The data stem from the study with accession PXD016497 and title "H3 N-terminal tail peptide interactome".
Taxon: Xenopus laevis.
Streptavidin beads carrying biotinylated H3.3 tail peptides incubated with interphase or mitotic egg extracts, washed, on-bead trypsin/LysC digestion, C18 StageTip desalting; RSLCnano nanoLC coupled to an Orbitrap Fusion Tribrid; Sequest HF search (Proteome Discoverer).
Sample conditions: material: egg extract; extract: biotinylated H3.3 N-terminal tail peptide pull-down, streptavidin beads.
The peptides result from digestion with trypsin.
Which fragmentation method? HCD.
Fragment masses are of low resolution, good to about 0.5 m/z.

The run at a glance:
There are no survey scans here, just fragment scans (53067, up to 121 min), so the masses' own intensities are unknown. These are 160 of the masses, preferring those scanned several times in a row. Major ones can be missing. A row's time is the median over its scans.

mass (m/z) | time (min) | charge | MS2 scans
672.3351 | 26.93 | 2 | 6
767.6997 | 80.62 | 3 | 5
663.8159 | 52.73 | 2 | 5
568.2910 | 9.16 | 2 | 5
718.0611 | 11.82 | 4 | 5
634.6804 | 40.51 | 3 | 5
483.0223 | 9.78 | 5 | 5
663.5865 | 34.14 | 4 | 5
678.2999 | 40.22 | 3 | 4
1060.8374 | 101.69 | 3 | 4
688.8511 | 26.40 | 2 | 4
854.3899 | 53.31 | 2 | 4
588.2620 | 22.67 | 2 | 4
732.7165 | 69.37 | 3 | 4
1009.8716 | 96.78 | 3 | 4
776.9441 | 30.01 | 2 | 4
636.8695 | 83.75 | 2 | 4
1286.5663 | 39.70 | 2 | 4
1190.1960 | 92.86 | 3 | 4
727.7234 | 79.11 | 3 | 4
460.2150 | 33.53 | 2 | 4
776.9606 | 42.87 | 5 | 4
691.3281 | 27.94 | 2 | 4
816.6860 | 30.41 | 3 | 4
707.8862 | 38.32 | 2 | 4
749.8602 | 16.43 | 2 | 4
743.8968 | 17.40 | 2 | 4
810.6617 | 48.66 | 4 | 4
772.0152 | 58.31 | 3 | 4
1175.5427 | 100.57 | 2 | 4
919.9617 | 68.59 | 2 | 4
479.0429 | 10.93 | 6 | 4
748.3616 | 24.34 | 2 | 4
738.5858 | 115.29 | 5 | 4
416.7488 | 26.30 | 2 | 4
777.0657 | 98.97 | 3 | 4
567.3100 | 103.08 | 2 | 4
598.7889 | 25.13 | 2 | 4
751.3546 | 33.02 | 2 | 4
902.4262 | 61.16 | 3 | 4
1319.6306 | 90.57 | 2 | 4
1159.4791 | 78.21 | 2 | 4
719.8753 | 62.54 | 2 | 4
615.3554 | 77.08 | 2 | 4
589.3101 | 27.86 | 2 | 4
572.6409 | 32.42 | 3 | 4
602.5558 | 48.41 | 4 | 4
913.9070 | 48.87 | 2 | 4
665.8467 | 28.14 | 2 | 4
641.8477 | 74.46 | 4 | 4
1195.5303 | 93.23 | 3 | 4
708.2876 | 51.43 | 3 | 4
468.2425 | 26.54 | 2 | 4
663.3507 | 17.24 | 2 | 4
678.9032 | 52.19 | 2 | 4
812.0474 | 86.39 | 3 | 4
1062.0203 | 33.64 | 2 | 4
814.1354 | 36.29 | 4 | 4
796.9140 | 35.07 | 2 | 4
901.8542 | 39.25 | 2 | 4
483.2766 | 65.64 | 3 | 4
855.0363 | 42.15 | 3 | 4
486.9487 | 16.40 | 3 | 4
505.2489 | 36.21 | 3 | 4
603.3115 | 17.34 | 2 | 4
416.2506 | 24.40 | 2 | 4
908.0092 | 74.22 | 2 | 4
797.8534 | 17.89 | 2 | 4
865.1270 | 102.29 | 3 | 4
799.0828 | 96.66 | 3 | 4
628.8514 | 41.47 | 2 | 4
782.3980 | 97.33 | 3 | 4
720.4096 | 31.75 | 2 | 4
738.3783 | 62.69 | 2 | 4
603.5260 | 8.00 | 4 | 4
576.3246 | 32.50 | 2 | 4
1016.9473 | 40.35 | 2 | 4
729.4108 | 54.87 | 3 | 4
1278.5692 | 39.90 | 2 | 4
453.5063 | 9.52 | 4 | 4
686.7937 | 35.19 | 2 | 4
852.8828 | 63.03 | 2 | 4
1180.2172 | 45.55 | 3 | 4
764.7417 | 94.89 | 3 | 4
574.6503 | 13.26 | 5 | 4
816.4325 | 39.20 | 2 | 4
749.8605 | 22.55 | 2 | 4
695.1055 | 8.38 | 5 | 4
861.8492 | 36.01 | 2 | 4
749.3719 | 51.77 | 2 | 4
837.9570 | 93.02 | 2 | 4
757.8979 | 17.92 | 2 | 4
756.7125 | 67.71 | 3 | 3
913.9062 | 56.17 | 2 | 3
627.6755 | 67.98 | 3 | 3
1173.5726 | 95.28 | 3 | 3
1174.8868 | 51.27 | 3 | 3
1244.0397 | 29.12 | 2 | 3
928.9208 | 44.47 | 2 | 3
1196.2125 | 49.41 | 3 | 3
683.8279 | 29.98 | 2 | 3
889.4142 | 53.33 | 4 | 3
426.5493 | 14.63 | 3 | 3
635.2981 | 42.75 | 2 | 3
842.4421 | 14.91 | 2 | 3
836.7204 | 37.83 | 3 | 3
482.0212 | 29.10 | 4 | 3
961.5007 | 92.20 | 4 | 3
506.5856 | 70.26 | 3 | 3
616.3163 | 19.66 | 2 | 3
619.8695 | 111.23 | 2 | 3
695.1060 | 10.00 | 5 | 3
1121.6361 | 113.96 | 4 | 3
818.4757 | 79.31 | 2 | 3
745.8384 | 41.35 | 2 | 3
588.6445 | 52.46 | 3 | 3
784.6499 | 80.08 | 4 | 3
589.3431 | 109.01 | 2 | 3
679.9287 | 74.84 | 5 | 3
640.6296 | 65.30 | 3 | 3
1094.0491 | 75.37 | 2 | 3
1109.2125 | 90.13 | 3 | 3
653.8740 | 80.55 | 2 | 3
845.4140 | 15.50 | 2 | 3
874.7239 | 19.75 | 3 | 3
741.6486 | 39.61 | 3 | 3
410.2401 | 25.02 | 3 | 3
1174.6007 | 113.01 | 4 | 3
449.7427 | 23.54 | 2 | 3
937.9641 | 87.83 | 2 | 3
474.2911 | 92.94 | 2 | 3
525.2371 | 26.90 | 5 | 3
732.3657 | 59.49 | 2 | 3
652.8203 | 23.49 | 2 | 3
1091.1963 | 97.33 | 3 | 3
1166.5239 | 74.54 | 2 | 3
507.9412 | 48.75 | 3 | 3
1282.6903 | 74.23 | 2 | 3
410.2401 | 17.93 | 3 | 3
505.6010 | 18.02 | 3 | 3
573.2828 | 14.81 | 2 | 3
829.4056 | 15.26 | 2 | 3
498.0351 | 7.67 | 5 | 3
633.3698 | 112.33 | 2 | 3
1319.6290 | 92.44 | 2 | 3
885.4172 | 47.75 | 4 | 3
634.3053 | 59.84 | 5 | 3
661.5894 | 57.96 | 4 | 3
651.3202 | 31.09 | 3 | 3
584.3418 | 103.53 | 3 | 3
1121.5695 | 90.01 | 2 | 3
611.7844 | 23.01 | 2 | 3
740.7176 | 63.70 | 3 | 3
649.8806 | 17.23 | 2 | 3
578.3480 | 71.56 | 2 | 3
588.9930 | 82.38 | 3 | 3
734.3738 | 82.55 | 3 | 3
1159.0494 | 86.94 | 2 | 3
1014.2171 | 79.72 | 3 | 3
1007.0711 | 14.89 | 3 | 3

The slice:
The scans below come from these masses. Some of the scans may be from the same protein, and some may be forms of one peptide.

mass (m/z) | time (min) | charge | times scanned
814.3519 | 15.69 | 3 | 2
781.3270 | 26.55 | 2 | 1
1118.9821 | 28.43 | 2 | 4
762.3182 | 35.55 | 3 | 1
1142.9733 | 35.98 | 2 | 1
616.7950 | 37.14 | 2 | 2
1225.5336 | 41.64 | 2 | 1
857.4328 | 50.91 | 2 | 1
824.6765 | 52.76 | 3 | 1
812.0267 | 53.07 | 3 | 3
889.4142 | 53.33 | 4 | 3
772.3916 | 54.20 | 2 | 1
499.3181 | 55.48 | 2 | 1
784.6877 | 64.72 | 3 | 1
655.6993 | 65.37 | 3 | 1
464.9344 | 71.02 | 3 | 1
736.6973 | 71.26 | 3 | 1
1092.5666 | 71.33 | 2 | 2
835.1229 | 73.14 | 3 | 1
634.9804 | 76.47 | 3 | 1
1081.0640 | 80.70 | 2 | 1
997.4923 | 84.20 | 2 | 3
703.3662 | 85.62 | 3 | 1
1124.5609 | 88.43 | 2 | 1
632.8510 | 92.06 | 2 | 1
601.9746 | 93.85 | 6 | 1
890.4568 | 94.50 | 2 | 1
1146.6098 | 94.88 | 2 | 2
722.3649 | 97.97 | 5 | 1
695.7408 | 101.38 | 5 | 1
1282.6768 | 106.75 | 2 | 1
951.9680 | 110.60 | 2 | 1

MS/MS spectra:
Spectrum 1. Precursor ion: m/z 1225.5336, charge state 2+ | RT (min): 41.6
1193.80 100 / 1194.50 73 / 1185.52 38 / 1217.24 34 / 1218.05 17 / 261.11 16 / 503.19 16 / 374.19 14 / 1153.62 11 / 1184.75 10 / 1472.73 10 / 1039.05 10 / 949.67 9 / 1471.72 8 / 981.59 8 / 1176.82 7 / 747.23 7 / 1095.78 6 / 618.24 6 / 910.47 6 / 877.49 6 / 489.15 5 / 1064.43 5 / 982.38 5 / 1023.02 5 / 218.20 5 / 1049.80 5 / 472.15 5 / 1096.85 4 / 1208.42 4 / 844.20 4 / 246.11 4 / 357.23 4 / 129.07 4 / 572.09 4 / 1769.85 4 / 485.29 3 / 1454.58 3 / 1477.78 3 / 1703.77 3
Annotated peaks:
- 261.11: y2 +NK
- 503.19: y4 +EI
- 747.23: y6 +ED
- 910.47: y7 +Y
- 1471.72: y11
- 981.59: y15(2+)
- 246.11: b2 +NM
- 489.15: b4 +QD
- 1703.77: b13
- 129.07: y1-H2O
- 485.29: y4-H2O
- 1454.58: y11-NH3
- 472.15: b4-NH3
- 218.20: a2
- 374.19: y3 or b3
- 1039.05: y16(2+) or b16(2+)
Likeliest peptide: NMQDM[Oxidation]VEDYRNKYEDEINK, probability 99%

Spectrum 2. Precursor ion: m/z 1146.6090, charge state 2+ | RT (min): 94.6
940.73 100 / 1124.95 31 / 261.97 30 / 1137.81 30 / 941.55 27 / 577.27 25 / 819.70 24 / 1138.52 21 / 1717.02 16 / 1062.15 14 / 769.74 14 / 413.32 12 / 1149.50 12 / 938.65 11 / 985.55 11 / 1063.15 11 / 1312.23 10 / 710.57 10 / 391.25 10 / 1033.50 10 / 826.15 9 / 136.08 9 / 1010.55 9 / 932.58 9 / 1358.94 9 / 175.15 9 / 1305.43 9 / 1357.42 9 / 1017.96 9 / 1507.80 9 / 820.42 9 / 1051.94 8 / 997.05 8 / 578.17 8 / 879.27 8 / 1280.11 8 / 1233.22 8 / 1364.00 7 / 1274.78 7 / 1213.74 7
Annotated peaks:
- 175.15: y1 +R
- 261.97: y2 +S
- 391.25: y3 +E
- 577.27: y5 +GE
- 932.58: y8 +LLE
- 1033.50: y9 +T
- 413.32: b4
- 1507.80: y13-NH3
- 819.70: y14(2+) or y7
- 940.73: b9 or y16(2+)
- 1137.81: p-H2O(2+)
- 1138.52: p-NH3(2+)
- 136.08: Imm-Y
- 578.17: y5 M+1
Likeliest peptide: LALDLEIATYRTLLEGEESR, probability 90%

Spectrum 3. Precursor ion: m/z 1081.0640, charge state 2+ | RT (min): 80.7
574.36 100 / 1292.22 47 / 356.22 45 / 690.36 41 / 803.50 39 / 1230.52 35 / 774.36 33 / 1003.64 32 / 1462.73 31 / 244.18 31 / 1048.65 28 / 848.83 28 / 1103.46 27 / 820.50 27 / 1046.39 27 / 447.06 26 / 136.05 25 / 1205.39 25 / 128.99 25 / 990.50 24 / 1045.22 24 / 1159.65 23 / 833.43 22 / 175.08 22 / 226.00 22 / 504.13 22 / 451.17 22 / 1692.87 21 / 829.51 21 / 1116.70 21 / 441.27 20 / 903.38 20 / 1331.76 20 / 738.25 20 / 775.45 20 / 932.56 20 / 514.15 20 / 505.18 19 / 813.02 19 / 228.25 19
Annotated peaks:
- 175.08: y1 +R
- 504.13: y4 +QSN
- 690.36: y6 +SV
- 803.50: y7 +L
- 1003.64: y9 +TV
- 1116.70: y10 +L
- 1230.52: y11 +N
- 1331.76: y12 +T
- 1462.73: y13 +M
- 1692.87: y15 +ET
- 356.22: b3 +LQN
- 451.17: b4-H2O
- 441.27: a4
- 903.38: a8 or y16(2+)
Likeliest peptide: LQNLETMTNLTVLSVQSNR, probability 98%

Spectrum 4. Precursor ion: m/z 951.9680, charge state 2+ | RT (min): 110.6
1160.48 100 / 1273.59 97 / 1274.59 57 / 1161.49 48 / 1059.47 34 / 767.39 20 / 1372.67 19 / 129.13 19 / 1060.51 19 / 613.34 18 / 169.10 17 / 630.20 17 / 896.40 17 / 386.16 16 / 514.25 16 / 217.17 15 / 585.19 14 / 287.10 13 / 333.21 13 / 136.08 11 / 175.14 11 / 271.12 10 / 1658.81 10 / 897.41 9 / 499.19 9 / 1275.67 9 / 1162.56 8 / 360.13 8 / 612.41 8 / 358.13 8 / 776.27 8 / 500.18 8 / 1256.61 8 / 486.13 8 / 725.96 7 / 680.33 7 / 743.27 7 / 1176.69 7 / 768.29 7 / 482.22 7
Annotated peaks:
- 175.14: y1 +R
- 333.21: y3 +SA
- 680.33: y6 +TFV
- 767.39: y7 +S
- 896.40: y8 +E
- 1059.47: y9 +Y
- 1160.48: y10 +T
- 1273.59: y11 +I
- 1372.67: y12 +V
- 1658.81: y15 +DGN
- 360.13: b3 +LMD
- 630.20: b6 +GNV
- 743.27: b7 +I
- 1256.61: y11-NH3
- 514.25: b5-NH3
- 613.34: b6-NH3
- 217.17: a2
- 136.08: Imm-Y
- 768.29: y7 M+1
- 897.41: y8 M+1
- 1060.51: y9 M+1
- 1161.49: y10 M+1
- 1274.59: y11 M+1
Likeliest peptide: LMDGNVITYESTFVSAR, probability 99%

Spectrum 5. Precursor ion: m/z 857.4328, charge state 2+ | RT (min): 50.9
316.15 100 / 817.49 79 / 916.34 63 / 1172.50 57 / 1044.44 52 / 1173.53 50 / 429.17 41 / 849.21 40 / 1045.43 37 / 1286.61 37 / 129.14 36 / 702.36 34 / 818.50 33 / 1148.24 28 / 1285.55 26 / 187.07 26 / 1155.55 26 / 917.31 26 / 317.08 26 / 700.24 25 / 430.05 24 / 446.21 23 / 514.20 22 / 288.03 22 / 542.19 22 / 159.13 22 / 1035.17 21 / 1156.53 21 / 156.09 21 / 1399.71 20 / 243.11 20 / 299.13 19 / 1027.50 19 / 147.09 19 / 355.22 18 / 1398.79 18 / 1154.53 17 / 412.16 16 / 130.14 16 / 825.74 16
Annotated peaks:
- 156.09: y1 +H
- 514.20: y4 +TRT
- 702.36: y6 +TS
- 817.49: y7 +D
- 916.34: y8 +V
- 1044.44: y9 +Q
- 1172.50: y10 +Q
- 1285.55: y11 +L
- 1398.79: y12 +L
- 316.15: b2 +WE
- 429.17: b3 +L
- 542.19: b4 +L
- 1027.50: y9-NH3
- 1154.53: y10-H2O
- 1155.55: y10-NH3
- 412.16: b3-NH3
- 288.03: a2
- 849.21: p-NH3(2+)
- 818.50: y7 M+1
- 917.31: y8 M+1
- 1045.43: y9 M+1
- 1156.53: y10-NH3 M+1
- 1173.53: y10 M+1
Likeliest peptide: WELLQQVDTSTRTH, probability 99%

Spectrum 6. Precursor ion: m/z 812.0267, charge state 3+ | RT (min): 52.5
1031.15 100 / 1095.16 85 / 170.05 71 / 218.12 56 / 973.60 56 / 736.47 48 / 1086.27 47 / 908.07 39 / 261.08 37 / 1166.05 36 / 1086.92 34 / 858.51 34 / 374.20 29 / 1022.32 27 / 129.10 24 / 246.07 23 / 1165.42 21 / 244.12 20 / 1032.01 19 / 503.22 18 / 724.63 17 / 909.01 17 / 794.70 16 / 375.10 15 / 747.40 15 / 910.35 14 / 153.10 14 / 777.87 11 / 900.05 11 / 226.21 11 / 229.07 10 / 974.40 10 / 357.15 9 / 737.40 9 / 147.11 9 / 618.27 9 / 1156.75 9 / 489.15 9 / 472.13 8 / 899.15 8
Against scan 1, this peptide measures about 15.99 Da lighter. The peaks in common include that scan's b2, b4, y2, y4, y6 and y7. Shifted by that mass, divided by the ion's charge: scan 1's y15(2+) to 973.60.
Annotated peaks:
- 147.11: y1 +K
- 261.08: y2 +N
- 503.22: y4 +EI
- 618.27: y5 +D
- 747.40: y6 +E
- 910.35: y7 +Y
- 736.47: y11(2+)
- 858.51: y13(2+) +ED
- 908.07: y14(2+) +V
- 973.60: y15(2+) +M
- 1095.16: y17(2+) +QD
- 246.07: b2 +NM
- 489.15: b4 +QD
- 129.10: y1-H2O
- 244.12: y2-NH3
- 229.07: b2-NH3
- 472.13: b4-NH3
- 900.05: b14-H2O(2+)
- 218.12: a2
- 357.15: y3-NH3 or b3-NH3
- 374.20: y3 or b3
- 1031.15: y16(2+) or b16(2+)
Likeliest peptide: NMQDMVEDYRNKYEDEINK, probability 99%

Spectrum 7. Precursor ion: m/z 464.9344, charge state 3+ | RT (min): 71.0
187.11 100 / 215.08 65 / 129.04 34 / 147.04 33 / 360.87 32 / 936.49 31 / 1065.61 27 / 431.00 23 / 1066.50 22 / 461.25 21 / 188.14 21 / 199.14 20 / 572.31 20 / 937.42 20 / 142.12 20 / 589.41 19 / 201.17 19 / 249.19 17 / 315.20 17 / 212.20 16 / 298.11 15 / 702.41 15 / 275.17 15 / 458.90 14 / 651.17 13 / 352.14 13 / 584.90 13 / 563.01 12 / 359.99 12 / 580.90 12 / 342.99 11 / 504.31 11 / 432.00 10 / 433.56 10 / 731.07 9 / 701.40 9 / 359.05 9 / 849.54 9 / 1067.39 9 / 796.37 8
Annotated peaks:
- 147.04: y1 +K
- 275.17: y2 +K
- 461.25: y3 +W
- 589.41: y4 +Q
- 702.41: y5 +L
- 352.14: y5(2+)
- 849.54: y6 +F
- 936.49: y7 +S
- 1065.61: y8 +E
- 215.08: b2 +IT
- 129.04: y1-H2O
- 572.31: y4-NH3
- 580.90: y9-H2O(2+)
- 187.11: a2
- 458.90: p-H2O(3+)
- 937.42: y7 M+1
- 1066.50: y8 M+1
Likeliest peptide: ITLESFLQWKK, probability 99%

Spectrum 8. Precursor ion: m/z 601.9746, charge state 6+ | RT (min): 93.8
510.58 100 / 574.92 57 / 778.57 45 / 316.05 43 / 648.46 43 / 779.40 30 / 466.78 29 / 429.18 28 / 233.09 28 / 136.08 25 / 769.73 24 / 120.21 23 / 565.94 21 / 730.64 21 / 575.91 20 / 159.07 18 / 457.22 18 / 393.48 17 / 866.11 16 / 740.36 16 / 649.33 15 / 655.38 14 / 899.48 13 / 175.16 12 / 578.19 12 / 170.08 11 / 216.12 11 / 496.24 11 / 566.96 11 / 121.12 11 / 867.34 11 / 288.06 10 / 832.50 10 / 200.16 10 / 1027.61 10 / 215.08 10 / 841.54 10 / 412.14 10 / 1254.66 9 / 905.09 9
Annotated peaks:
- 175.16: y1 +R
- 393.48: y6(2+)
- 466.78: y7(2+) +F
- 510.58: y8(2+) +S
- 574.92: y9(2+) +E
- 648.46: y10(2+) +F
- 778.57: y12(2+) +PY
- 899.48: y14(2+) +LE
- 866.11: y21(3+)
- 316.05: b2 +WE
- 429.18: b3 +L
- 655.38: y5-NH3
- 288.06: a2
- 120.21: Imm-F
- 136.08: Imm-Y
- 159.07: Imm-W
Likeliest peptide: WELLQQVDTSTRTHNLEPYFESFINNLRR, probability 99%

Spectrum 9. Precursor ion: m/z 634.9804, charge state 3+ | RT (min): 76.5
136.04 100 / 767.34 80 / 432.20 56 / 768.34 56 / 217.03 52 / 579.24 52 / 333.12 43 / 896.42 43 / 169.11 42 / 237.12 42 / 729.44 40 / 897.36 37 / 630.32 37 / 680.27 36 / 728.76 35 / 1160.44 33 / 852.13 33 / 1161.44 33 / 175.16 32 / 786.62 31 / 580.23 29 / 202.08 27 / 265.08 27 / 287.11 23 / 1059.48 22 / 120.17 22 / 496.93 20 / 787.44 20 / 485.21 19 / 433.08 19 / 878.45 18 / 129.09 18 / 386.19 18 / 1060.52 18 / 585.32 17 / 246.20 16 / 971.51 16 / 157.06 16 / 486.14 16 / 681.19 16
Same neutral mass as scan 4, at another charge, but 34 min earlier. Shared peaks include that scan's b6, y1, y3, y6, y7, y8, y9 and y10.
Annotated peaks:
- 175.16: y1 +R
- 246.20: y2 +A
- 333.12: y3 +S
- 432.20: y4 +V
- 579.24: y5 +F
- 680.27: y6 +T
- 767.34: y7 +S
- 896.42: y8 +E
- 1059.48: y9 +Y
- 1160.44: y10 +T
- 630.32: b6
- 157.06: y1-H2O
- 217.03: a2
- 120.17: Imm-F
- 136.04: Imm-Y
- 433.08: y4 M+1
- 681.19: y6 M+1
- 1060.52: y9 M+1
Likeliest peptide: LMDGNVITYESTFVSAR, probability 99%

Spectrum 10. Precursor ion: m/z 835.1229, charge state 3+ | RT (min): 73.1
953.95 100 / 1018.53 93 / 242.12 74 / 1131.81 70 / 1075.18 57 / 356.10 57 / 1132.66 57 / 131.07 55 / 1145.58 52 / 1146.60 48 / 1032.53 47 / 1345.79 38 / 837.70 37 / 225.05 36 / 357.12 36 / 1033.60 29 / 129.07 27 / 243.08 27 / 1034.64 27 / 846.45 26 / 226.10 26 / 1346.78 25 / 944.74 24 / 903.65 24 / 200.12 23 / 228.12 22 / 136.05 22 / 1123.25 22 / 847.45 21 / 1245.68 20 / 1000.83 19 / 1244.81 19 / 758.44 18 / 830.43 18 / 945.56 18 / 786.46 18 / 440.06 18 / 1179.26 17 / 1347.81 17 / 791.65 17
Compared with scan 3, this peptide measures about 342.23 Da heavier. Recurring here: that scan's b3. Shifted by that mass: that scan's y4 to 846.45 (y7 here), y6 to 1032.53 (y9 here), y7 to 1145.58 (y10 here), y9 to 1345.79 (y12 here).
Annotated peaks:
- 846.45: y7
- 945.56: y8 +V
- 1032.53: y9 +S
- 1145.58: y10 +L
- 1244.81: y11 +V
- 1345.79: y12 +T
- 837.70: y15(2+) +TNL
- 953.95: y17(2+) +TM
- 1018.53: y18(2+) +E
- 1131.81: y20(2+) +NL
- 242.12: b2 +LQ
- 356.10: b3 +N
- 830.43: b7
- 1179.26: b21(2+)
- 129.07: y1-H2O
- 225.05: b2-NH3
- 1033.60: y9 M+1
- 1346.78: y12 M+1
Likeliest peptide: LQNLETMTNLTVLSVQSNRLTK, probability 99%

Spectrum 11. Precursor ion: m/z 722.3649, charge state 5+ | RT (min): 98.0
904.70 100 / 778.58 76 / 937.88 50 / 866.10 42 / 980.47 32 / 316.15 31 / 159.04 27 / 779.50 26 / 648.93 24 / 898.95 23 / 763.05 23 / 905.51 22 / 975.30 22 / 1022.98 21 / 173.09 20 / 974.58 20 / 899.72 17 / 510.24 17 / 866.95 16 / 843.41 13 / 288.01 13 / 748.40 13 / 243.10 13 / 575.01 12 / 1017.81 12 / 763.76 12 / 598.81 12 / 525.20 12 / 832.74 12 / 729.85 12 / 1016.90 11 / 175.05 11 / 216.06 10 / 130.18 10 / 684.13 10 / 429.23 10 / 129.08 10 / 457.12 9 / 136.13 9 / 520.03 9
Annotated peaks:
- 175.05: y1 +R
- 510.24: y8(2+)
- 575.01: y9(2+) +E
- 778.58: y12(2+) +PYF
- 684.13: y16(3+)
- 832.74: y20(3+)
- 866.10: y21(3+) +T
- 904.70: y22(3+) +D
- 937.88: y23(3+) +V
- 980.47: y24(3+) +Q
- 1022.98: y25(3+) +Q
- 316.15: b2 +WE
- 429.23: b3 +L
- 288.01: a2
- 729.85: y11(2+) or b12(2+)
- 1017.81: b25(3+) or b17-H2O(2+)
- 136.13: Imm-Y
Likeliest peptide: WELLQQVDTSTRTHN[Deamidated]LEPYFESFINNLRR, probability 20%; WELLQQ[Deamidated]VDTSTRTHNLEPYFESFINNLRR, probability 15%; WELLQQVDTSTRTHNLEPYFESFIN[Deamidated]NLRR, probability 15%; WELLQ[Deamidated]QVDTSTRTHNLEPYFESFINNLRR, probability 15%; other, probability 35%
The fragments leave the site open.

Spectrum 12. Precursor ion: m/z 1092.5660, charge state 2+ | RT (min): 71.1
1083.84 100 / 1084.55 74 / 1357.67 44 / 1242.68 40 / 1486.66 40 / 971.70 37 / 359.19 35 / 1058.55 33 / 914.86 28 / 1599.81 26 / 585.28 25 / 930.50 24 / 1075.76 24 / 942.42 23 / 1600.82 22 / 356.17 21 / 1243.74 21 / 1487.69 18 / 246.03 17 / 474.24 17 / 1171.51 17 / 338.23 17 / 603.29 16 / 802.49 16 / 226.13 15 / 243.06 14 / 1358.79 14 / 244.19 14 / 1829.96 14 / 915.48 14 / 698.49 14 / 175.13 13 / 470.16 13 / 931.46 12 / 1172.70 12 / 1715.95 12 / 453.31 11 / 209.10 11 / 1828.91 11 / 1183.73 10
Annotated peaks:
- 175.13: y1 +R
- 246.03: y2 +A
- 359.19: y3 +L
- 474.24: y4 +D
- 603.29: y5 +E
- 802.49: y7 +AK
- 930.50: y8 +Q
- 1058.55: y9 +Q
- 1171.51: y10 +L
- 1242.68: y11 +A
- 1357.67: y12 +D
- 1486.66: y13 +E
- 1599.81: y14 +L
- 1828.91: y16 +ND
- 914.86: y16(2+)
- 971.70: y17(2+) +L
- 243.06: b2 +NK
- 356.17: b3 +L
- 470.16: b4 +N
- 585.28: b5 +D
- 698.49: b6 +L
- 942.42: b8 +ED
- 226.13: b2-NH3
- 338.23: b3-H2O
- 453.31: b4-NH3
- 1083.84: p-H2O(2+)
- 1084.55: p-NH3(2+)
- 931.46: y8 M+1
- 1172.70: y10 M+1
- 1243.74: y11 M+1
- 1358.79: y12 M+1
- 1487.69: y13 M+1
- 1600.82: y14 M+1
- 1829.96: y16 M+1
Likeliest peptide: NKLNDLEDALQQAKEDLAR, probability 99%

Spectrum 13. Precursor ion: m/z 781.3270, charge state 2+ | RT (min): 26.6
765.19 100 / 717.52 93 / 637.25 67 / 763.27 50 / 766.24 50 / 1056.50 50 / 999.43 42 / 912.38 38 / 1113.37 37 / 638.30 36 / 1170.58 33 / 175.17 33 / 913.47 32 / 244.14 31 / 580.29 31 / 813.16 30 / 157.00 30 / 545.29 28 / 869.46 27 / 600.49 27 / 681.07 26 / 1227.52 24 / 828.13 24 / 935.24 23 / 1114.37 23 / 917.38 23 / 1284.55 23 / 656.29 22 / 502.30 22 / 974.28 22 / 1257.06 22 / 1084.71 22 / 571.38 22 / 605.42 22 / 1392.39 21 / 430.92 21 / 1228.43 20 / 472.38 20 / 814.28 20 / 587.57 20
Annotated peaks:
- 175.17: y1 +R
- 580.29: y6
- 637.25: y7 +G
- 765.19: y9 +GA
- 912.38: y10 +F
- 999.43: y11 +S
- 1056.50: y12 +G
- 1113.37: y13 +G
- 1170.58: y14 +G
- 1227.52: y15 +G
- 1284.55: y16 +G
- 244.14: y2-H2O
- 605.42: y15-H2O(2+)
- 545.29: b8-H2O
- 157.00: b2-H2O or y1-H2O
- 638.30: y7 M+1
- 766.24: y9 M+1
- 1114.37: y13 M+1
- 1228.43: y15 M+1
Likeliest peptide: SSCGGGGGSFGAGGGFGSR, probability 99%

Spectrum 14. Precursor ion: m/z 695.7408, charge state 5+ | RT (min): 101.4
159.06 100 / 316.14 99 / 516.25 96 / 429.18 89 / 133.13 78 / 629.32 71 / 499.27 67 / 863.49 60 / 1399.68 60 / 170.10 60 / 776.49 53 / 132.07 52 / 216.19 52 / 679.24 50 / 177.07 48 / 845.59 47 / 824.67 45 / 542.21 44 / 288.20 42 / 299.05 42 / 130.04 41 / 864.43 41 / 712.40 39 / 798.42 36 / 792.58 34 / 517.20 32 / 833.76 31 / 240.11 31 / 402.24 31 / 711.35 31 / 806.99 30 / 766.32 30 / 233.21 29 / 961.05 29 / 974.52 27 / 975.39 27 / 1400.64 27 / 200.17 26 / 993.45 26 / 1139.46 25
Annotated peaks:
- 288.20: y2 +LR
- 402.24: y3 +N
- 516.25: y4 +N
- 629.32: y5 +I
- 776.49: y6 +F
- 863.49: y7 +S
- 1139.46: y9 +FE
- 1399.68: y11 +PY
- 316.14: b2 +WE
- 429.18: b3 +L
- 542.21: b4 +L
- 798.42: b6 +QQ
- 499.27: y4-NH3
- 974.52: y8-H2O
- 159.06: Imm-W
- 517.20: y4 M+1
- 864.43: y7 M+1
- 1400.64: y11 M+1
Likeliest peptide: WELLQQVDTSTRTHNLEPYFESFINNLR, carrying an aluminium ion in place of three protons (+23.958 Da) at an undetermined site, probability 40%; other, probability 60%

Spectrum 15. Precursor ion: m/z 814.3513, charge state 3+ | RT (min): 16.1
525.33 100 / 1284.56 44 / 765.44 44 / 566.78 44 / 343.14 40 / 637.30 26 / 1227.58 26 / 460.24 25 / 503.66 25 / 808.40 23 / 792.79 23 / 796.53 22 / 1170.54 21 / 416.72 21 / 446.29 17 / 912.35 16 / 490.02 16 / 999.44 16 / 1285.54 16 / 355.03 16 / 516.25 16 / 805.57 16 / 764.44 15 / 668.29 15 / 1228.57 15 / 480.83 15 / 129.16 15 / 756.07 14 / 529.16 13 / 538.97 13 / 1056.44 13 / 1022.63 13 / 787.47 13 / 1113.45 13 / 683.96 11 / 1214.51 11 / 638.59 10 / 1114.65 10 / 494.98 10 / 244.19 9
Compared with scan 13, this peptide measures about 879.39 Da heavier. Shared peaks include that scan's y7, y10, y11, y12, y13, y14, y15 and y16.
Annotated peaks:
- 637.30: y7
- 912.35: y10 +FGA
- 999.44: y11 +S
- 1056.44: y12 +G
- 1113.45: y13 +G
- 1170.54: y14 +G
- 1227.58: y15 +G
- 1284.56: y16 +G
- 805.57: y19(2+) +SSC[Trioxidation]
- 638.59: y21(3+) +RF
- 244.19: b2 +RS
- 529.16: b7
- 343.14: b8(2+) +R
- 416.72: b9(2+) +F
- 460.24: b10(2+) +S
- 503.66: b11(2+) +S
- 1214.51: b13 +C[Trioxidation]G
- 796.53: y19-H2O(2+)
- 668.29: b8-NH3
- 129.16: a1
- 765.44: y9 or b18(2+)
- 808.40: p-H2O(3+)
- 1228.57: y15 M+1
- 1285.54: y16 M+1
Likeliest peptide: RSGGGGGRFSSC[Trioxidation]GGGGGSFGAGGGFGSR, probability 85%; other, probability 15%

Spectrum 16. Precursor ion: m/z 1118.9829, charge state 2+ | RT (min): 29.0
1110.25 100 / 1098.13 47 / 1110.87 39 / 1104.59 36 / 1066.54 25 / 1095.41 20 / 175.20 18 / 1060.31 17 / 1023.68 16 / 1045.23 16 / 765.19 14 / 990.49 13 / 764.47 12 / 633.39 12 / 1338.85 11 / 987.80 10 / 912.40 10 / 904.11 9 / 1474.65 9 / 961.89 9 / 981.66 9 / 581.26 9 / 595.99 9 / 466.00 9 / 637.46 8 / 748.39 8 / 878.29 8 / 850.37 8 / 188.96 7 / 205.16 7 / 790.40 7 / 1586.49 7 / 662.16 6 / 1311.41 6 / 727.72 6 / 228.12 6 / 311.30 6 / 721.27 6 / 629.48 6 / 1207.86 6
Relative to scan 13, this peptide measures about 675.31 Da heavier. The peaks in common include scan 13's y1, y7, y9 and y10.
Annotated peaks:
- 175.20: y1 +R
- 466.00: y4 +FGS
- 637.46: y7 +GGG
- 765.19: y9 +GA
- 912.40: y10 +F
- 1474.65: y18
- 961.89: y22(2+)
- 850.37: b10
- 748.39: y9-NH3
- 1095.41: y13-H2O
- 1066.54: y26-H2O(2+)
- 1110.25: p-H2O(2+)
- 1110.87: p-NH3(2+)
Likeliest peptide: SGGGGGRFSSCGGGGGSFGAGGGFGSR, probability 90%

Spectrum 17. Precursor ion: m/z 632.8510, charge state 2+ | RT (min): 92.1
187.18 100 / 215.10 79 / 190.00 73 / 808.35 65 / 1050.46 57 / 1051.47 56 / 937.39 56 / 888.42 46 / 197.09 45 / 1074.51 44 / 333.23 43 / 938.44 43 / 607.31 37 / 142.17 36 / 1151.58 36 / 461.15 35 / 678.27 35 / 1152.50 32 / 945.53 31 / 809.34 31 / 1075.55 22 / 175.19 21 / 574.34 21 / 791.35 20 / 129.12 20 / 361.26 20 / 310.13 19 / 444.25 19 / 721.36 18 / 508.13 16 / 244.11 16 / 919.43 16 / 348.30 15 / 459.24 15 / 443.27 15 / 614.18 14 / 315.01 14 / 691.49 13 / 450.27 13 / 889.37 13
Compared with scan 7, this peptide measures about 128.09 Da lighter. The peaks in common include scan 7's b2. Moved by the same mass: scan 7's y3 to 333.23 (y2 here), y4 to 461.15 (y3 here), y5 to 574.34 (y4 here), y6 to 721.36 (y5 here), y7 to 808.35 (y6 here).
Annotated peaks:
- 333.23: y2 +WK
- 461.15: y3 +Q
- 574.34: y4 +L
- 721.36: y5 +F
- 361.26: y5(2+)
- 808.35: y6 +S
- 937.39: y7 +E
- 1050.46: y8 +L
- 1151.58: y9 +T
- 215.10: b2 +IT
- 691.49: b6
- 129.12: y1-H2O
- 443.27: y3-H2O
- 444.25: y3-NH3
- 791.35: y6-NH3
- 919.43: y7-H2O
- 197.09: b2-H2O
- 310.13: b3-H2O
- 187.18: a2
- 809.34: y6 M+1
- 938.44: y7 M+1
- 1152.50: y9 M+1
Likeliest peptide: ITLESFLQWK, probability 99%

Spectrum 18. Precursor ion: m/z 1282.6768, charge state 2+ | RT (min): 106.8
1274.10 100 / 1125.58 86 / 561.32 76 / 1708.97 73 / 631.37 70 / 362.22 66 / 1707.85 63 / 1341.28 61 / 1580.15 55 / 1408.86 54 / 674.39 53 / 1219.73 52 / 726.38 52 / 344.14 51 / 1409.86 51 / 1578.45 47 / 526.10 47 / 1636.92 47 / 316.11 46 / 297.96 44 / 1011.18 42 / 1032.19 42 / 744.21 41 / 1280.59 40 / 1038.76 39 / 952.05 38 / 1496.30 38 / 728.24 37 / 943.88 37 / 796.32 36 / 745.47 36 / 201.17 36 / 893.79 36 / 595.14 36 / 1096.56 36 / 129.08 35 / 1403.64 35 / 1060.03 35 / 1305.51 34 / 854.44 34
Annotated peaks:
- 362.22: y3 +KSK
- 561.32: y5 +AQ
- 674.39: y6 +I
- 1280.59: y11
- 1408.86: y12 +K
- 1636.92: y14 +EV
- 1707.85: y15 +A
- 854.44: y15(2+)
- 1011.18: y18(2+) +SII
- 1125.58: y20(2+) +LD
- 201.17: b2 +SL
- 316.11: b3 +D
- 631.37: b6 +LDS
- 129.08: y1-H2O
- 726.38: b7-H2O
- 1409.86: y12 M+1
- 1708.97: y15 M+1
Likeliest peptide: SLDLDSIIAEVKAQYEDIAQKSK, probability 99%

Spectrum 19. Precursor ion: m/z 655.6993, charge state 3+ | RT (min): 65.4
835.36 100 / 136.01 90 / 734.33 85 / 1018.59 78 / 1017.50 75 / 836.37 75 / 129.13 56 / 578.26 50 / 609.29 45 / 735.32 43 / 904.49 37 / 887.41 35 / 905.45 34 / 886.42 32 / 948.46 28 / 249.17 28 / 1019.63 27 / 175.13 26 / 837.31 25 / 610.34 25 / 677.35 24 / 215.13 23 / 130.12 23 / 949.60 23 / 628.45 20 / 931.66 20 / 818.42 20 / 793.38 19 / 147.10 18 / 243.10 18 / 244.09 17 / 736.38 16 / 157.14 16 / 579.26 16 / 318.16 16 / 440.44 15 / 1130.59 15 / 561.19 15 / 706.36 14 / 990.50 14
Annotated peaks:
- 175.13: y1 +R
- 578.26: y5
- 677.35: y6 +V
- 734.33: y7 +G
- 835.36: y8 +T
- 948.46: y9 +I
- 609.29: b5
- 706.36: b6 +P
- 904.49: b8 +PT
- 1017.50: b9 +L
- 1130.59: b10 +I
- 157.14: y1-H2O
- 561.19: y5-NH3
- 818.42: y8-NH3
- 886.42: b8-H2O
- 793.38: b15-NH3(2+) or b15-H2O(2+)
- 136.01: Imm-Y
- 579.26: y5 M+1
- 735.32: y7 M+1
Likeliest peptide: KGLFYPPTLITGVNTTSR, probability 99%

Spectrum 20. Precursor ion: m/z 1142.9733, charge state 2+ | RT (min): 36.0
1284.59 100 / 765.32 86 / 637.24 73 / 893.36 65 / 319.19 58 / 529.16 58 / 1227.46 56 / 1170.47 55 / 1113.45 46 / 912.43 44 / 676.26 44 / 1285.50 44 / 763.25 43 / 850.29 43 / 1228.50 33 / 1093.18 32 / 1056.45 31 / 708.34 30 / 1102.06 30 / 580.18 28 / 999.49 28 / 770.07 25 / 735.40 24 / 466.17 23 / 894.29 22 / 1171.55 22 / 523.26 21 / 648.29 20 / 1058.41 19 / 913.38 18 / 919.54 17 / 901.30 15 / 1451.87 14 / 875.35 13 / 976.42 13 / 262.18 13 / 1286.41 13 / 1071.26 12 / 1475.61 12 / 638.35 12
Relative to scan 16, this peptide measures about 47.98 Da heavier. Shared peaks include that scan's b10, y4, y7, y9 and y10.
Annotated peaks:
- 262.18: y2 +SR
- 319.19: y3 +G
- 466.17: y4 +F
- 523.26: y5 +G
- 580.18: y6 +G
- 637.24: y7 +G
- 708.34: y8 +A
- 765.32: y9 +G
- 912.43: y10 +F
- 999.49: y11 +S
- 1056.45: y12 +G
- 1113.45: y13 +G
- 1170.47: y14 +G
- 1227.46: y15 +G
- 1284.59: y16 +G
- 1071.26: y25(2+)
- 529.16: b7
- 676.26: b8 +F
- 763.25: b9 +S
- 850.29: b10 +S
- 1058.41: b12 +C[Trioxidation]G
- 976.42: y22-H2O(2+)
- 901.30: b23-H2O(2+)
- 648.29: a8
- 735.40: a9
- 638.35: y7 M+1
- 913.38: y10 M+1
- 1171.55: y14 M+1
- 1228.50: y15 M+1
- 1285.50: y16 M+1
Likeliest peptide: SGGGGGRFSSC[Trioxidation]GGGGGSFGAGGGFGSR, probability 85%; other, probability 15%

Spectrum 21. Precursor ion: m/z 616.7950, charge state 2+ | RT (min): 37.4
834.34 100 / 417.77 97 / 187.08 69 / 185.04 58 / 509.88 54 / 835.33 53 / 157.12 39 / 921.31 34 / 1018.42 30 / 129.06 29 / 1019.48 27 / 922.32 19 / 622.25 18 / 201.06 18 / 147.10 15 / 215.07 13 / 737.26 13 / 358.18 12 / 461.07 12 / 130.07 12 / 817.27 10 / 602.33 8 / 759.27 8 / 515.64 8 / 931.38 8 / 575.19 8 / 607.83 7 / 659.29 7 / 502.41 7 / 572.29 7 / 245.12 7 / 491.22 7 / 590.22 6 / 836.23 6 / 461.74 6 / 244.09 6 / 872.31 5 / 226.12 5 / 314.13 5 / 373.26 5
Annotated peaks: none made
Likeliest peptide: unknown

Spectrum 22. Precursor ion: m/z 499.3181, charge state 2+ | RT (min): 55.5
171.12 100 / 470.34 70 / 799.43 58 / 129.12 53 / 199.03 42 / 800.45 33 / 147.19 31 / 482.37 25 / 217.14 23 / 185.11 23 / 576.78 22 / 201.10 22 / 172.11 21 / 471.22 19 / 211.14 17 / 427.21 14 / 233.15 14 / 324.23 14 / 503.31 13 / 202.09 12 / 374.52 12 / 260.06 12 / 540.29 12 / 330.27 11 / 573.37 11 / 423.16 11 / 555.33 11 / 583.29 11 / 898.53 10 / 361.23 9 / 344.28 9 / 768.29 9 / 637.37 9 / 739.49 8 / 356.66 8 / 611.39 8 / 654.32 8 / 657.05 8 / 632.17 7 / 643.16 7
Annotated peaks:
- 147.19: y1 +K
- 260.06: y2 +L
- 470.34: y4 +PL
- 583.29: y5 +I
- 356.66: y6(2+) +E
- 799.43: y7 +S
- 898.53: y8 +V
- 199.03: b2 +VV
- 129.12: y1-H2O
- 171.12: a2
- 471.22: y4 M+1
- 800.45: y7 M+1
Likeliest peptide: VVSEIPLLK, probability 99%

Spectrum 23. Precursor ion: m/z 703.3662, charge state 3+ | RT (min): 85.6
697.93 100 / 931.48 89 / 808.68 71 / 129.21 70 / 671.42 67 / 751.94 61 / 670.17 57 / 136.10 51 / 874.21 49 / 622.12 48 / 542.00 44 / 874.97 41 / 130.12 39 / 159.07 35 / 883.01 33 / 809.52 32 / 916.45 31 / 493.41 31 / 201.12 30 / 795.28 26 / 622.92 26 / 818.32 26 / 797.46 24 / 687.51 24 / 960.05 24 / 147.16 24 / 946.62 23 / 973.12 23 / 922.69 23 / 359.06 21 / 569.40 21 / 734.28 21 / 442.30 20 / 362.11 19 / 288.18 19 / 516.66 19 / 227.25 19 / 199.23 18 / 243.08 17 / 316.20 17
Annotated peaks:
- 147.16: y1 +K
- 362.11: y3 +NT
- 493.41: y4 +M
- 622.12: y15(3+)
- 542.00: b9(2+)
- 687.51: b11(2+) +YQ
- 751.94: b12(2+) +E
- 808.68: b13(2+) +L
- 874.21: b14(2+) +M
- 129.21: y1-H2O
- 136.10: Imm-Y
Likeliest peptide: EDLARLLRDYQELMNTK, probability 90%

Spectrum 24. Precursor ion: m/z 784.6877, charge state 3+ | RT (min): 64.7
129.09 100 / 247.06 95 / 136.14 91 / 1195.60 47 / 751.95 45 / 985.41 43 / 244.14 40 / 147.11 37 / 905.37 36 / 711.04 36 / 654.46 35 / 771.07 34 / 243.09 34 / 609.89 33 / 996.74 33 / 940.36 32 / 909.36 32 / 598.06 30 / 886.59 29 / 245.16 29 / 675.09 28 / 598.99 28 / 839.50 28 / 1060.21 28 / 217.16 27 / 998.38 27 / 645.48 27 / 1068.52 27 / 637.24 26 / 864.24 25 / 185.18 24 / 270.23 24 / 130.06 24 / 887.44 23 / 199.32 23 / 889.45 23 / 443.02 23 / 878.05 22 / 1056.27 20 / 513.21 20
Annotated peaks: none made
Likeliest peptide: none found

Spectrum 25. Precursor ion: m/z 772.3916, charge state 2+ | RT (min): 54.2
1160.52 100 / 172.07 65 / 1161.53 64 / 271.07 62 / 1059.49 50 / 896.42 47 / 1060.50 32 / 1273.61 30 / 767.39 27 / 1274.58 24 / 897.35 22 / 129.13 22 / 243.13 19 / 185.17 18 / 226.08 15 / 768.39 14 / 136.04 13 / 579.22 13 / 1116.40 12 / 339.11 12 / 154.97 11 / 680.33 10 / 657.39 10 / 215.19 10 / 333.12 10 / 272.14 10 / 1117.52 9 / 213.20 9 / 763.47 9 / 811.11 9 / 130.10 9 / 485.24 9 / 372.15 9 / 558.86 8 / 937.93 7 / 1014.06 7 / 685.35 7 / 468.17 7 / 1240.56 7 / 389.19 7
Against scan 9, this peptide measures about 359.15 Da lighter. Shared peaks include scan 9's y3, y5, y6, y7, y8, y9 and y10. Moved by the same mass: scan 9's b6 to 271.07 (b3 here).
Annotated peaks:
- 333.12: y3 +SAR
- 579.22: y5 +FV
- 680.33: y6 +T
- 767.39: y7 +S
- 896.42: y8 +E
- 1059.49: y9 +Y
- 1160.52: y10 +T
- 1273.61: y11 +I
- 172.07: b2 +GN
- 271.07: b3 +V
- 485.24: b5 +IT
- 154.97: b2-NH3
- 468.17: b5-NH3
- 243.13: a3
- 763.47: p-H2O(2+)
- 136.04: Imm-Y
- 768.39: y7 M+1
- 897.35: y8 M+1
- 1060.50: y9 M+1
- 1161.53: y10 M+1
- 1274.58: y11 M+1
Likeliest peptide: GNVITYESTFVSAR, probability 99%

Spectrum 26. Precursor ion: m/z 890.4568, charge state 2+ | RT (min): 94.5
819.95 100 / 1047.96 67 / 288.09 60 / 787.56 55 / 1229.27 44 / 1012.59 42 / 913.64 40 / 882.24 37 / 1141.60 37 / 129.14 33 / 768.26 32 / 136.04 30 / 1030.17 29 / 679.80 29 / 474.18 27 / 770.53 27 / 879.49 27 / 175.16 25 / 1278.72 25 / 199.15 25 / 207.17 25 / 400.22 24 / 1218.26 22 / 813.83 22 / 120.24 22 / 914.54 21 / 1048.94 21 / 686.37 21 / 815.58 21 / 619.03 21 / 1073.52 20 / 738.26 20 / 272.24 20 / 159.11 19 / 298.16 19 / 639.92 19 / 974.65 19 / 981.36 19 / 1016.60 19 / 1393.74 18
Annotated peaks:
- 175.16: y1 +R
- 686.37: y6
- 913.64: y8 +NL
- 1012.59: y9 +V
- 1141.60: y10 +E
- 1278.72: y11 +H
- 639.92: y11(2+)
- 1393.74: y12 +D
- 768.26: b6
- 981.36: b8 +VN
- 288.09: b2 or y2
- 400.22: y3-NH3 or y7(2+)
- 474.18: y4 or a4
- 882.24: p-NH3(2+)
- 914.54: y8 M+1
Likeliest peptide: [Acetyl]-MNVDHEVNLLVGEIR, probability 99%

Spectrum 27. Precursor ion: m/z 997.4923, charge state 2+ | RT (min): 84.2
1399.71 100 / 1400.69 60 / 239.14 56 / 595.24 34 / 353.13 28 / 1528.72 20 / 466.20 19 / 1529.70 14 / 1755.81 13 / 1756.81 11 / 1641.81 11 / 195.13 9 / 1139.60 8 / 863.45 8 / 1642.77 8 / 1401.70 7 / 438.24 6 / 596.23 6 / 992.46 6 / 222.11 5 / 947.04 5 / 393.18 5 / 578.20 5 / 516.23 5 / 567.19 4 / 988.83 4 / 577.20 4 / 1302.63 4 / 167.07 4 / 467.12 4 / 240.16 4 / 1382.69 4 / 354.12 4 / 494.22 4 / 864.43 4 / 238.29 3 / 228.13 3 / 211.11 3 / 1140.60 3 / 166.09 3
Annotated peaks:
- 516.23: y4
- 863.45: y7 +SFI
- 992.46: y8 +E
- 1139.60: y9 +F
- 1302.63: y10 +Y
- 1399.71: y11 +P
- 1528.72: y12 +E
- 1641.81: y13 +L
- 1755.81: y14 +N
- 947.04: y15(2+) +H
- 239.14: b2 +TH
- 353.13: b3 +N
- 466.20: b4 +L
- 595.24: b5 +E
- 1382.69: y11-NH3
- 222.11: b2-NH3
- 577.20: b5-H2O
- 578.20: b5-NH3
- 211.11: a2
- 438.24: a4
- 567.19: a5
- 354.12: b3 M+1
- 467.12: b4 M+1
- 596.23: b5 M+1
- 864.43: y7 M+1
- 1140.60: y9 M+1
- 1400.69: y11 M+1
- 1529.70: y12 M+1
- 1642.77: y13 M+1
- 1756.81: y14 M+1
Likeliest peptide: THNLEPYFESFINNLR, probability 99%

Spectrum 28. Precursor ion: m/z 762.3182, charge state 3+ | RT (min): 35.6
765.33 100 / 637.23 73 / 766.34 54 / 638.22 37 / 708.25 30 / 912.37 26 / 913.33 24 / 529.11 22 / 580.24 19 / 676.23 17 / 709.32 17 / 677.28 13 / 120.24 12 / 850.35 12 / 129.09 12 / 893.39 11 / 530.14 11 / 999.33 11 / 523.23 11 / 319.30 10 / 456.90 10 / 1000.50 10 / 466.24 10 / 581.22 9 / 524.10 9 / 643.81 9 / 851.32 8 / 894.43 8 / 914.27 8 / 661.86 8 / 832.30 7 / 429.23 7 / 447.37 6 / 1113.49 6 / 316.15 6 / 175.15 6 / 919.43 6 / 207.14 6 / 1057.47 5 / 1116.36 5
Same neutral mass as scan 20, at another charge and at about the same time. Recurring here: that scan's y5, y6, y7, y8, y9, y10, y11 and y13.
Annotated peaks:
- 175.15: y1 +R
- 466.24: y4 +FGS
- 523.23: y5 +G
- 580.24: y6 +G
- 637.23: y7 +G
- 708.25: y8 +A
- 765.33: y9 +G
- 912.37: y10 +F
- 456.90: y10(2+)
- 999.33: y11 +S
- 1113.49: y13 +GG
- 316.15: b5
- 529.11: b7 +GR
- 676.23: b8 +F
- 850.35: b10 +SS
- 643.81: b16(2+)
- 832.30: b10-H2O
- 319.30: y7(2+) or y3
- 581.22: y6 M+1
- 638.22: y7 M+1
- 709.32: y8 M+1
- 766.34: y9 M+1
- 851.32: b10 M+1
Likeliest peptide: SGGGGGRFSSC[Trioxidation]GGGGGSFGAGGGFGSR, probability 80%; other, probability 20%

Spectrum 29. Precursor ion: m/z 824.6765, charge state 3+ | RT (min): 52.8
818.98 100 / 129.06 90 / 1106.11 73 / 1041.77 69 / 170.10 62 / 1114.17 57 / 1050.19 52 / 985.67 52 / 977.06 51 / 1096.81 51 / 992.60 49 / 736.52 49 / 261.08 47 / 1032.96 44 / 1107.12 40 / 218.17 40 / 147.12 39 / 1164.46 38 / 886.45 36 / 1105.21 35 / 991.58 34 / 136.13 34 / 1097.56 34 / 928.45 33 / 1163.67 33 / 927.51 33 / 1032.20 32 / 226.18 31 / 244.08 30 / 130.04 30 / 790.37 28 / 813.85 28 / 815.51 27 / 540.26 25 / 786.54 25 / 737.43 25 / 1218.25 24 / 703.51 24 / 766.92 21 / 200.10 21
Compared with scan 6, this peptide measures about 37.95 Da heavier. The peaks in common include scan 6's y1, y2 and y11(2+). Shifted by that mass, divided by the ion's charge: scan 6's y15(2+) to 992.60, y17(2+) to 1114.17.
Annotated peaks:
- 147.12: y1 +K
- 261.08: y2 +N
- 736.52: y11(2+)
- 992.60: y15(2+)
- 1114.17: y17(2+) +QD
- 886.45: b7
- 1164.46: b9 +DY
- 985.67: b15(2+)
- 1163.67: b18(2+) +EIN
- 129.06: y1-H2O
- 218.17: a2
- 1050.19: y16(2+) or b16(2+)
- 818.98: p-H2O(3+)
- 136.13: Imm-Y
Likeliest peptide: NMQDMVEDYRNKYEDEINK with a calcium ion in place of two protons (+37.947 Da) (unlocalised), probability 90%

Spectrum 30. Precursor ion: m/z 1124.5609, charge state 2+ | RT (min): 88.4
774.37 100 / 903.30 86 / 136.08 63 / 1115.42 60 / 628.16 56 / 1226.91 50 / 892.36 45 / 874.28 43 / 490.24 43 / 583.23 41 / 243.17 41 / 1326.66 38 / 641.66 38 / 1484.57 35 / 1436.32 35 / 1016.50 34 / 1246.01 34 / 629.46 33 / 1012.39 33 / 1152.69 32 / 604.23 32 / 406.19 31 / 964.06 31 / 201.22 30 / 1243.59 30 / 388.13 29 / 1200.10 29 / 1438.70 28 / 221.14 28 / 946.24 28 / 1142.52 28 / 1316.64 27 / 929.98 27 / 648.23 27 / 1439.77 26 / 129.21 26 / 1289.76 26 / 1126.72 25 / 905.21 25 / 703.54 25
Annotated peaks:
- 604.23: y5
- 774.37: y7 +GL
- 903.30: y8 +E
- 1016.50: y9 +I
- 1243.59: y11 +QV
- 243.17: b2 +EL
- 406.19: b3 +Y
- 892.36: b8
- 129.21: y1-H2O
- 388.13: b3-H2O
- 874.28: b8-H2O
- 136.08: Imm-Y
Likeliest peptide: ELYLSDNGIQVIEGLDNNNK, probability 90%

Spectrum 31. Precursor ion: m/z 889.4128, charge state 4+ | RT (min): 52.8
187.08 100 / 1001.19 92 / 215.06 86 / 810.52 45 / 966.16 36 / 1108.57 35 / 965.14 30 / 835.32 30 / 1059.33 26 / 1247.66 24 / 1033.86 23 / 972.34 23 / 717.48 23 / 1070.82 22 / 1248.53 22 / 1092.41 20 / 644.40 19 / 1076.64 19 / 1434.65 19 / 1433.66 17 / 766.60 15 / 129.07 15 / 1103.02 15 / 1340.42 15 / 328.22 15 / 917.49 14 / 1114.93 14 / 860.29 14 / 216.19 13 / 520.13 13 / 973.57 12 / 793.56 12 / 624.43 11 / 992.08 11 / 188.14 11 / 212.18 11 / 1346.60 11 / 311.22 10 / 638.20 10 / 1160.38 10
Annotated peaks:
- 520.13: y6
- 835.32: y9 +TTI
- 972.34: y10 +H
- 1059.33: y11 +S
- 1160.38: y12 +T
- 1247.66: y13 +S
- 624.43: y13(2+)
- 1346.60: y14 +V
- 1433.66: y15 +S
- 810.52: y17(2+) +SV
- 860.29: y18(2+) +V
- 1001.19: y21(2+) +APN
- 1076.64: y32(3+)
- 215.06: b2 +TL
- 328.22: b3 +L
- 992.08: y21-H2O(2+)
- 187.08: a2
- 1434.65: y15 M+1
Likeliest peptide: TLLEGEESRMSGEC[Dioxidation]APNVSVSVSTSHTTISGGGSR, probability 55%; TLLEGEESRM[Dioxidation]SGECAPNVSVSVSTSHTTISGGGSR, probability 30%; other, probability 15%
The fragments leave the site open.

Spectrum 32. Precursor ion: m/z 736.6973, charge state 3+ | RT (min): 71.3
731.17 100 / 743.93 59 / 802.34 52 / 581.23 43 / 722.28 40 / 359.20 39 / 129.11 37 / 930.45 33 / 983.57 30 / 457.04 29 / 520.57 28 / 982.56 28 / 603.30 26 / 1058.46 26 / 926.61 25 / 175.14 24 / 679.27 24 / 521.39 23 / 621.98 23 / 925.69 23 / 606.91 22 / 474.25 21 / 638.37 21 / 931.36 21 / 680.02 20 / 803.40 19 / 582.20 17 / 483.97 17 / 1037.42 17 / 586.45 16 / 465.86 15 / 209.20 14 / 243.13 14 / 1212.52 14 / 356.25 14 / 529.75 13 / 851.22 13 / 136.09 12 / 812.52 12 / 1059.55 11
Against scan 12, the neutral mass is about 23.95 Da heavier. Shared peaks include that scan's b3, y1, y3, y4, y5, y7, y8 and y9. Moved by the same mass, divided by the ion's charge: scan 12's b6 to 722.28, y17(2+) to 983.57.
Annotated peaks:
- 175.14: y1 +R
- 359.20: y3 +LA
- 474.25: y4 +D
- 603.30: y5 +E
- 802.34: y7 +AK
- 930.45: y8 +Q
- 465.86: y8(2+)
- 1058.46: y9 +Q
- 529.75: y9(2+)
- 586.45: y10(2+) +L
- 621.98: y11(2+) +A
- 679.27: y12(2+) +D
- 743.93: y13(2+) +E
- 983.57: y17(2+)
- 243.13: b2 +NK
- 356.25: b3 +L
- 722.28: b6 +ND[Cation:Al]L
- 851.22: b7 +E
- 483.97: b8(2+) +D
- 1037.42: b9 +A
- 925.69: b16(2+)
- 581.23: a5
- 931.36: y8 M+1
- 1059.55: y9 M+1
Likeliest peptide: NKLNDLEDALQQAKEDLAR + an aluminium ion in place of three protons (+23.958 Da) (site open), probability 90%

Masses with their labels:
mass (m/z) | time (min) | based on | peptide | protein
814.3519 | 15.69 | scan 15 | RSGGGGGRFSSC[Trioxidation]GGGGGSFGAGGGFGSR | KRT1 of Homo sapiens (or a close relative), a contaminant
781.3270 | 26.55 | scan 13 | SSCGGGGGSFGAGGGFGSR | KRT1 of Homo sapiens (or a close relative), a contaminant
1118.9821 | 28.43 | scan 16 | SGGGGGRFSSCGGGGGSFGAGGGFGSR | KRT1 of Homo sapiens (or a close relative), a contaminant
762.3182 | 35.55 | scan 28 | SGGGGGRFSSC[Trioxidation]GGGGGSFGAGGGFGSR (uncertain) | KRT1 of Homo sapiens (or a close relative), a contaminant, if the peptide is right
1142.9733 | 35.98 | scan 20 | SGGGGGRFSSC[Trioxidation]GGGGGSFGAGGGFGSR | KRT1 of Homo sapiens (or a close relative), a contaminant
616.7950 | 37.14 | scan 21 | unknown | -
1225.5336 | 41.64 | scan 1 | NMQDM[Oxidation]VEDYRNKYEDEINK | KRT1 of Homo sapiens (or a close relative), a contaminant
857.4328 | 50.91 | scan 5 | WELLQQVDTSTRTH | KRT1 of Homo sapiens (or a close relative), a contaminant
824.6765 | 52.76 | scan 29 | NMQDMVEDYRNKYEDEINK + a calcium ion in place of two protons (+37.947 Da) (site open) | KRT1 of Homo sapiens (or a close relative), a contaminant
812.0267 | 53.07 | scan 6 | NMQDMVEDYRNKYEDEINK | KRT1 of Homo sapiens (or a close relative), a contaminant
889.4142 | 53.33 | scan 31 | TLLEGEESRMSGEC[Dioxidation]APNVSVSVSTSHTTISGGGSR (site uncertain) | KRT1 of Homo sapiens (or a close relative), a contaminant
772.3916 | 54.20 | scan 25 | GNVITYESTFVSAR | zp4.L
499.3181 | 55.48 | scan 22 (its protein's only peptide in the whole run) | VVSEIPLLK | Ubiquitin-fold modifier-conjugating enzyme 1 (A0A974H6T0) (rests on one peptide)
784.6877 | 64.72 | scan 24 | unknown | -
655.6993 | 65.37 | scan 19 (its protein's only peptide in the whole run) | KGLFYPPTLITGVNTTSR | LOC414586 protein (Q6NTJ6) (rests on one peptide)
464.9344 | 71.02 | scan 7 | ITLESFLQWKK | zc3h15
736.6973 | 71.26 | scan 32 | NKLNDLEDALQQAKEDLAR and an aluminium ion in place of three protons (+23.958 Da), position not fixed by the fragments | KRT1 of Homo sapiens (or a close relative), a contaminant
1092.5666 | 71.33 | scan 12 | NKLNDLEDALQQAKEDLAR | KRT1 of Homo sapiens (or a close relative), a contaminant
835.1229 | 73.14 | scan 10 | LQNLETMTNLTVLSVQSNRLTK | ppp1r7.L
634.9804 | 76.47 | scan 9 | LMDGNVITYESTFVSAR | zp4.L
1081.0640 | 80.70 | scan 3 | LQNLETMTNLTVLSVQSNR | ppp1r7.L
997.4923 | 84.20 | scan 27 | THNLEPYFESFINNLR | KRT1 of Homo sapiens (or a close relative), a contaminant
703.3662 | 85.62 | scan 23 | EDLARLLRDYQELMNTK | KRT1 of Homo sapiens (or a close relative), a contaminant
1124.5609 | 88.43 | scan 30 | ELYLSDNGIQVIEGLDNNNK | ppp1r7.L
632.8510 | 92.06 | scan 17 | ITLESFLQWK | zc3h15
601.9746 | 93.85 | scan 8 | WELLQQVDTSTRTHNLEPYFESFINNLRR | KRT1 of Homo sapiens (or a close relative), a contaminant
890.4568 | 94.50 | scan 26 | [Acetyl]-MNVDHEVNLLVGEIR | abracl
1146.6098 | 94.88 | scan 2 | LALDLEIATYRTLLEGEESR | KRT1 of Homo sapiens (or a close relative), a contaminant
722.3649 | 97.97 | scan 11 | WELLQQVDTSTRTHN[Deamidated]LEPYFESFINNLRR (only a guess) | KRT1 of Homo sapiens (or a close relative), a contaminant, if the peptide is right
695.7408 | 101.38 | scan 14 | WELLQQVDTSTRTHNLEPYFESFINNLR and an aluminium ion in place of three protons (+23.958 Da), position not fixed by the fragments (only a guess) | KRT1 of Homo sapiens (or a close relative), a contaminant, if the peptide is right
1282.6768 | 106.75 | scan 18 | SLDLDSIIAEVKAQYEDIAQKSK | KRT1 of Homo sapiens (or a close relative), a contaminant
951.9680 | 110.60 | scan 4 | LMDGNVITYESTFVSAR | zp4.L

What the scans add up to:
- Scans 1, 2, 5, 6, 8, 12, 13, 15, 16, 18, 20, 23, 27, 29, 31 and 32: 12 peptides of Keratin, type II cytoskeletal 1 (KRT1, P04264, Homo sapiens), a common contaminant. These scans cover residues 38-65, 212-240, 258-276, 344-366 and 442-518 of its 644 residues. Scans 11, 14 and 28 may belong here too.
- Scans 3, 10 and 30: 3 peptides of Protein phosphatase 1 regulatory subunit 7 (ppp1r7.L, A0A974CW24). These scans cover residues 244-265 and 277-296 of its 381 residues.
- Scans 4, 9 and 25: 2 peptides of Zona pellucida sperm-binding protein 4 (zp4.L, Q05AT7). These scans cover residues 243-259 of its 543 residues.
- Scans 7 and 17: 2 peptides of Zinc finger CCCH domain-containing protein 15 (zc3h15, Q6DD06). These scans cover residues 251-261 of its 426 residues.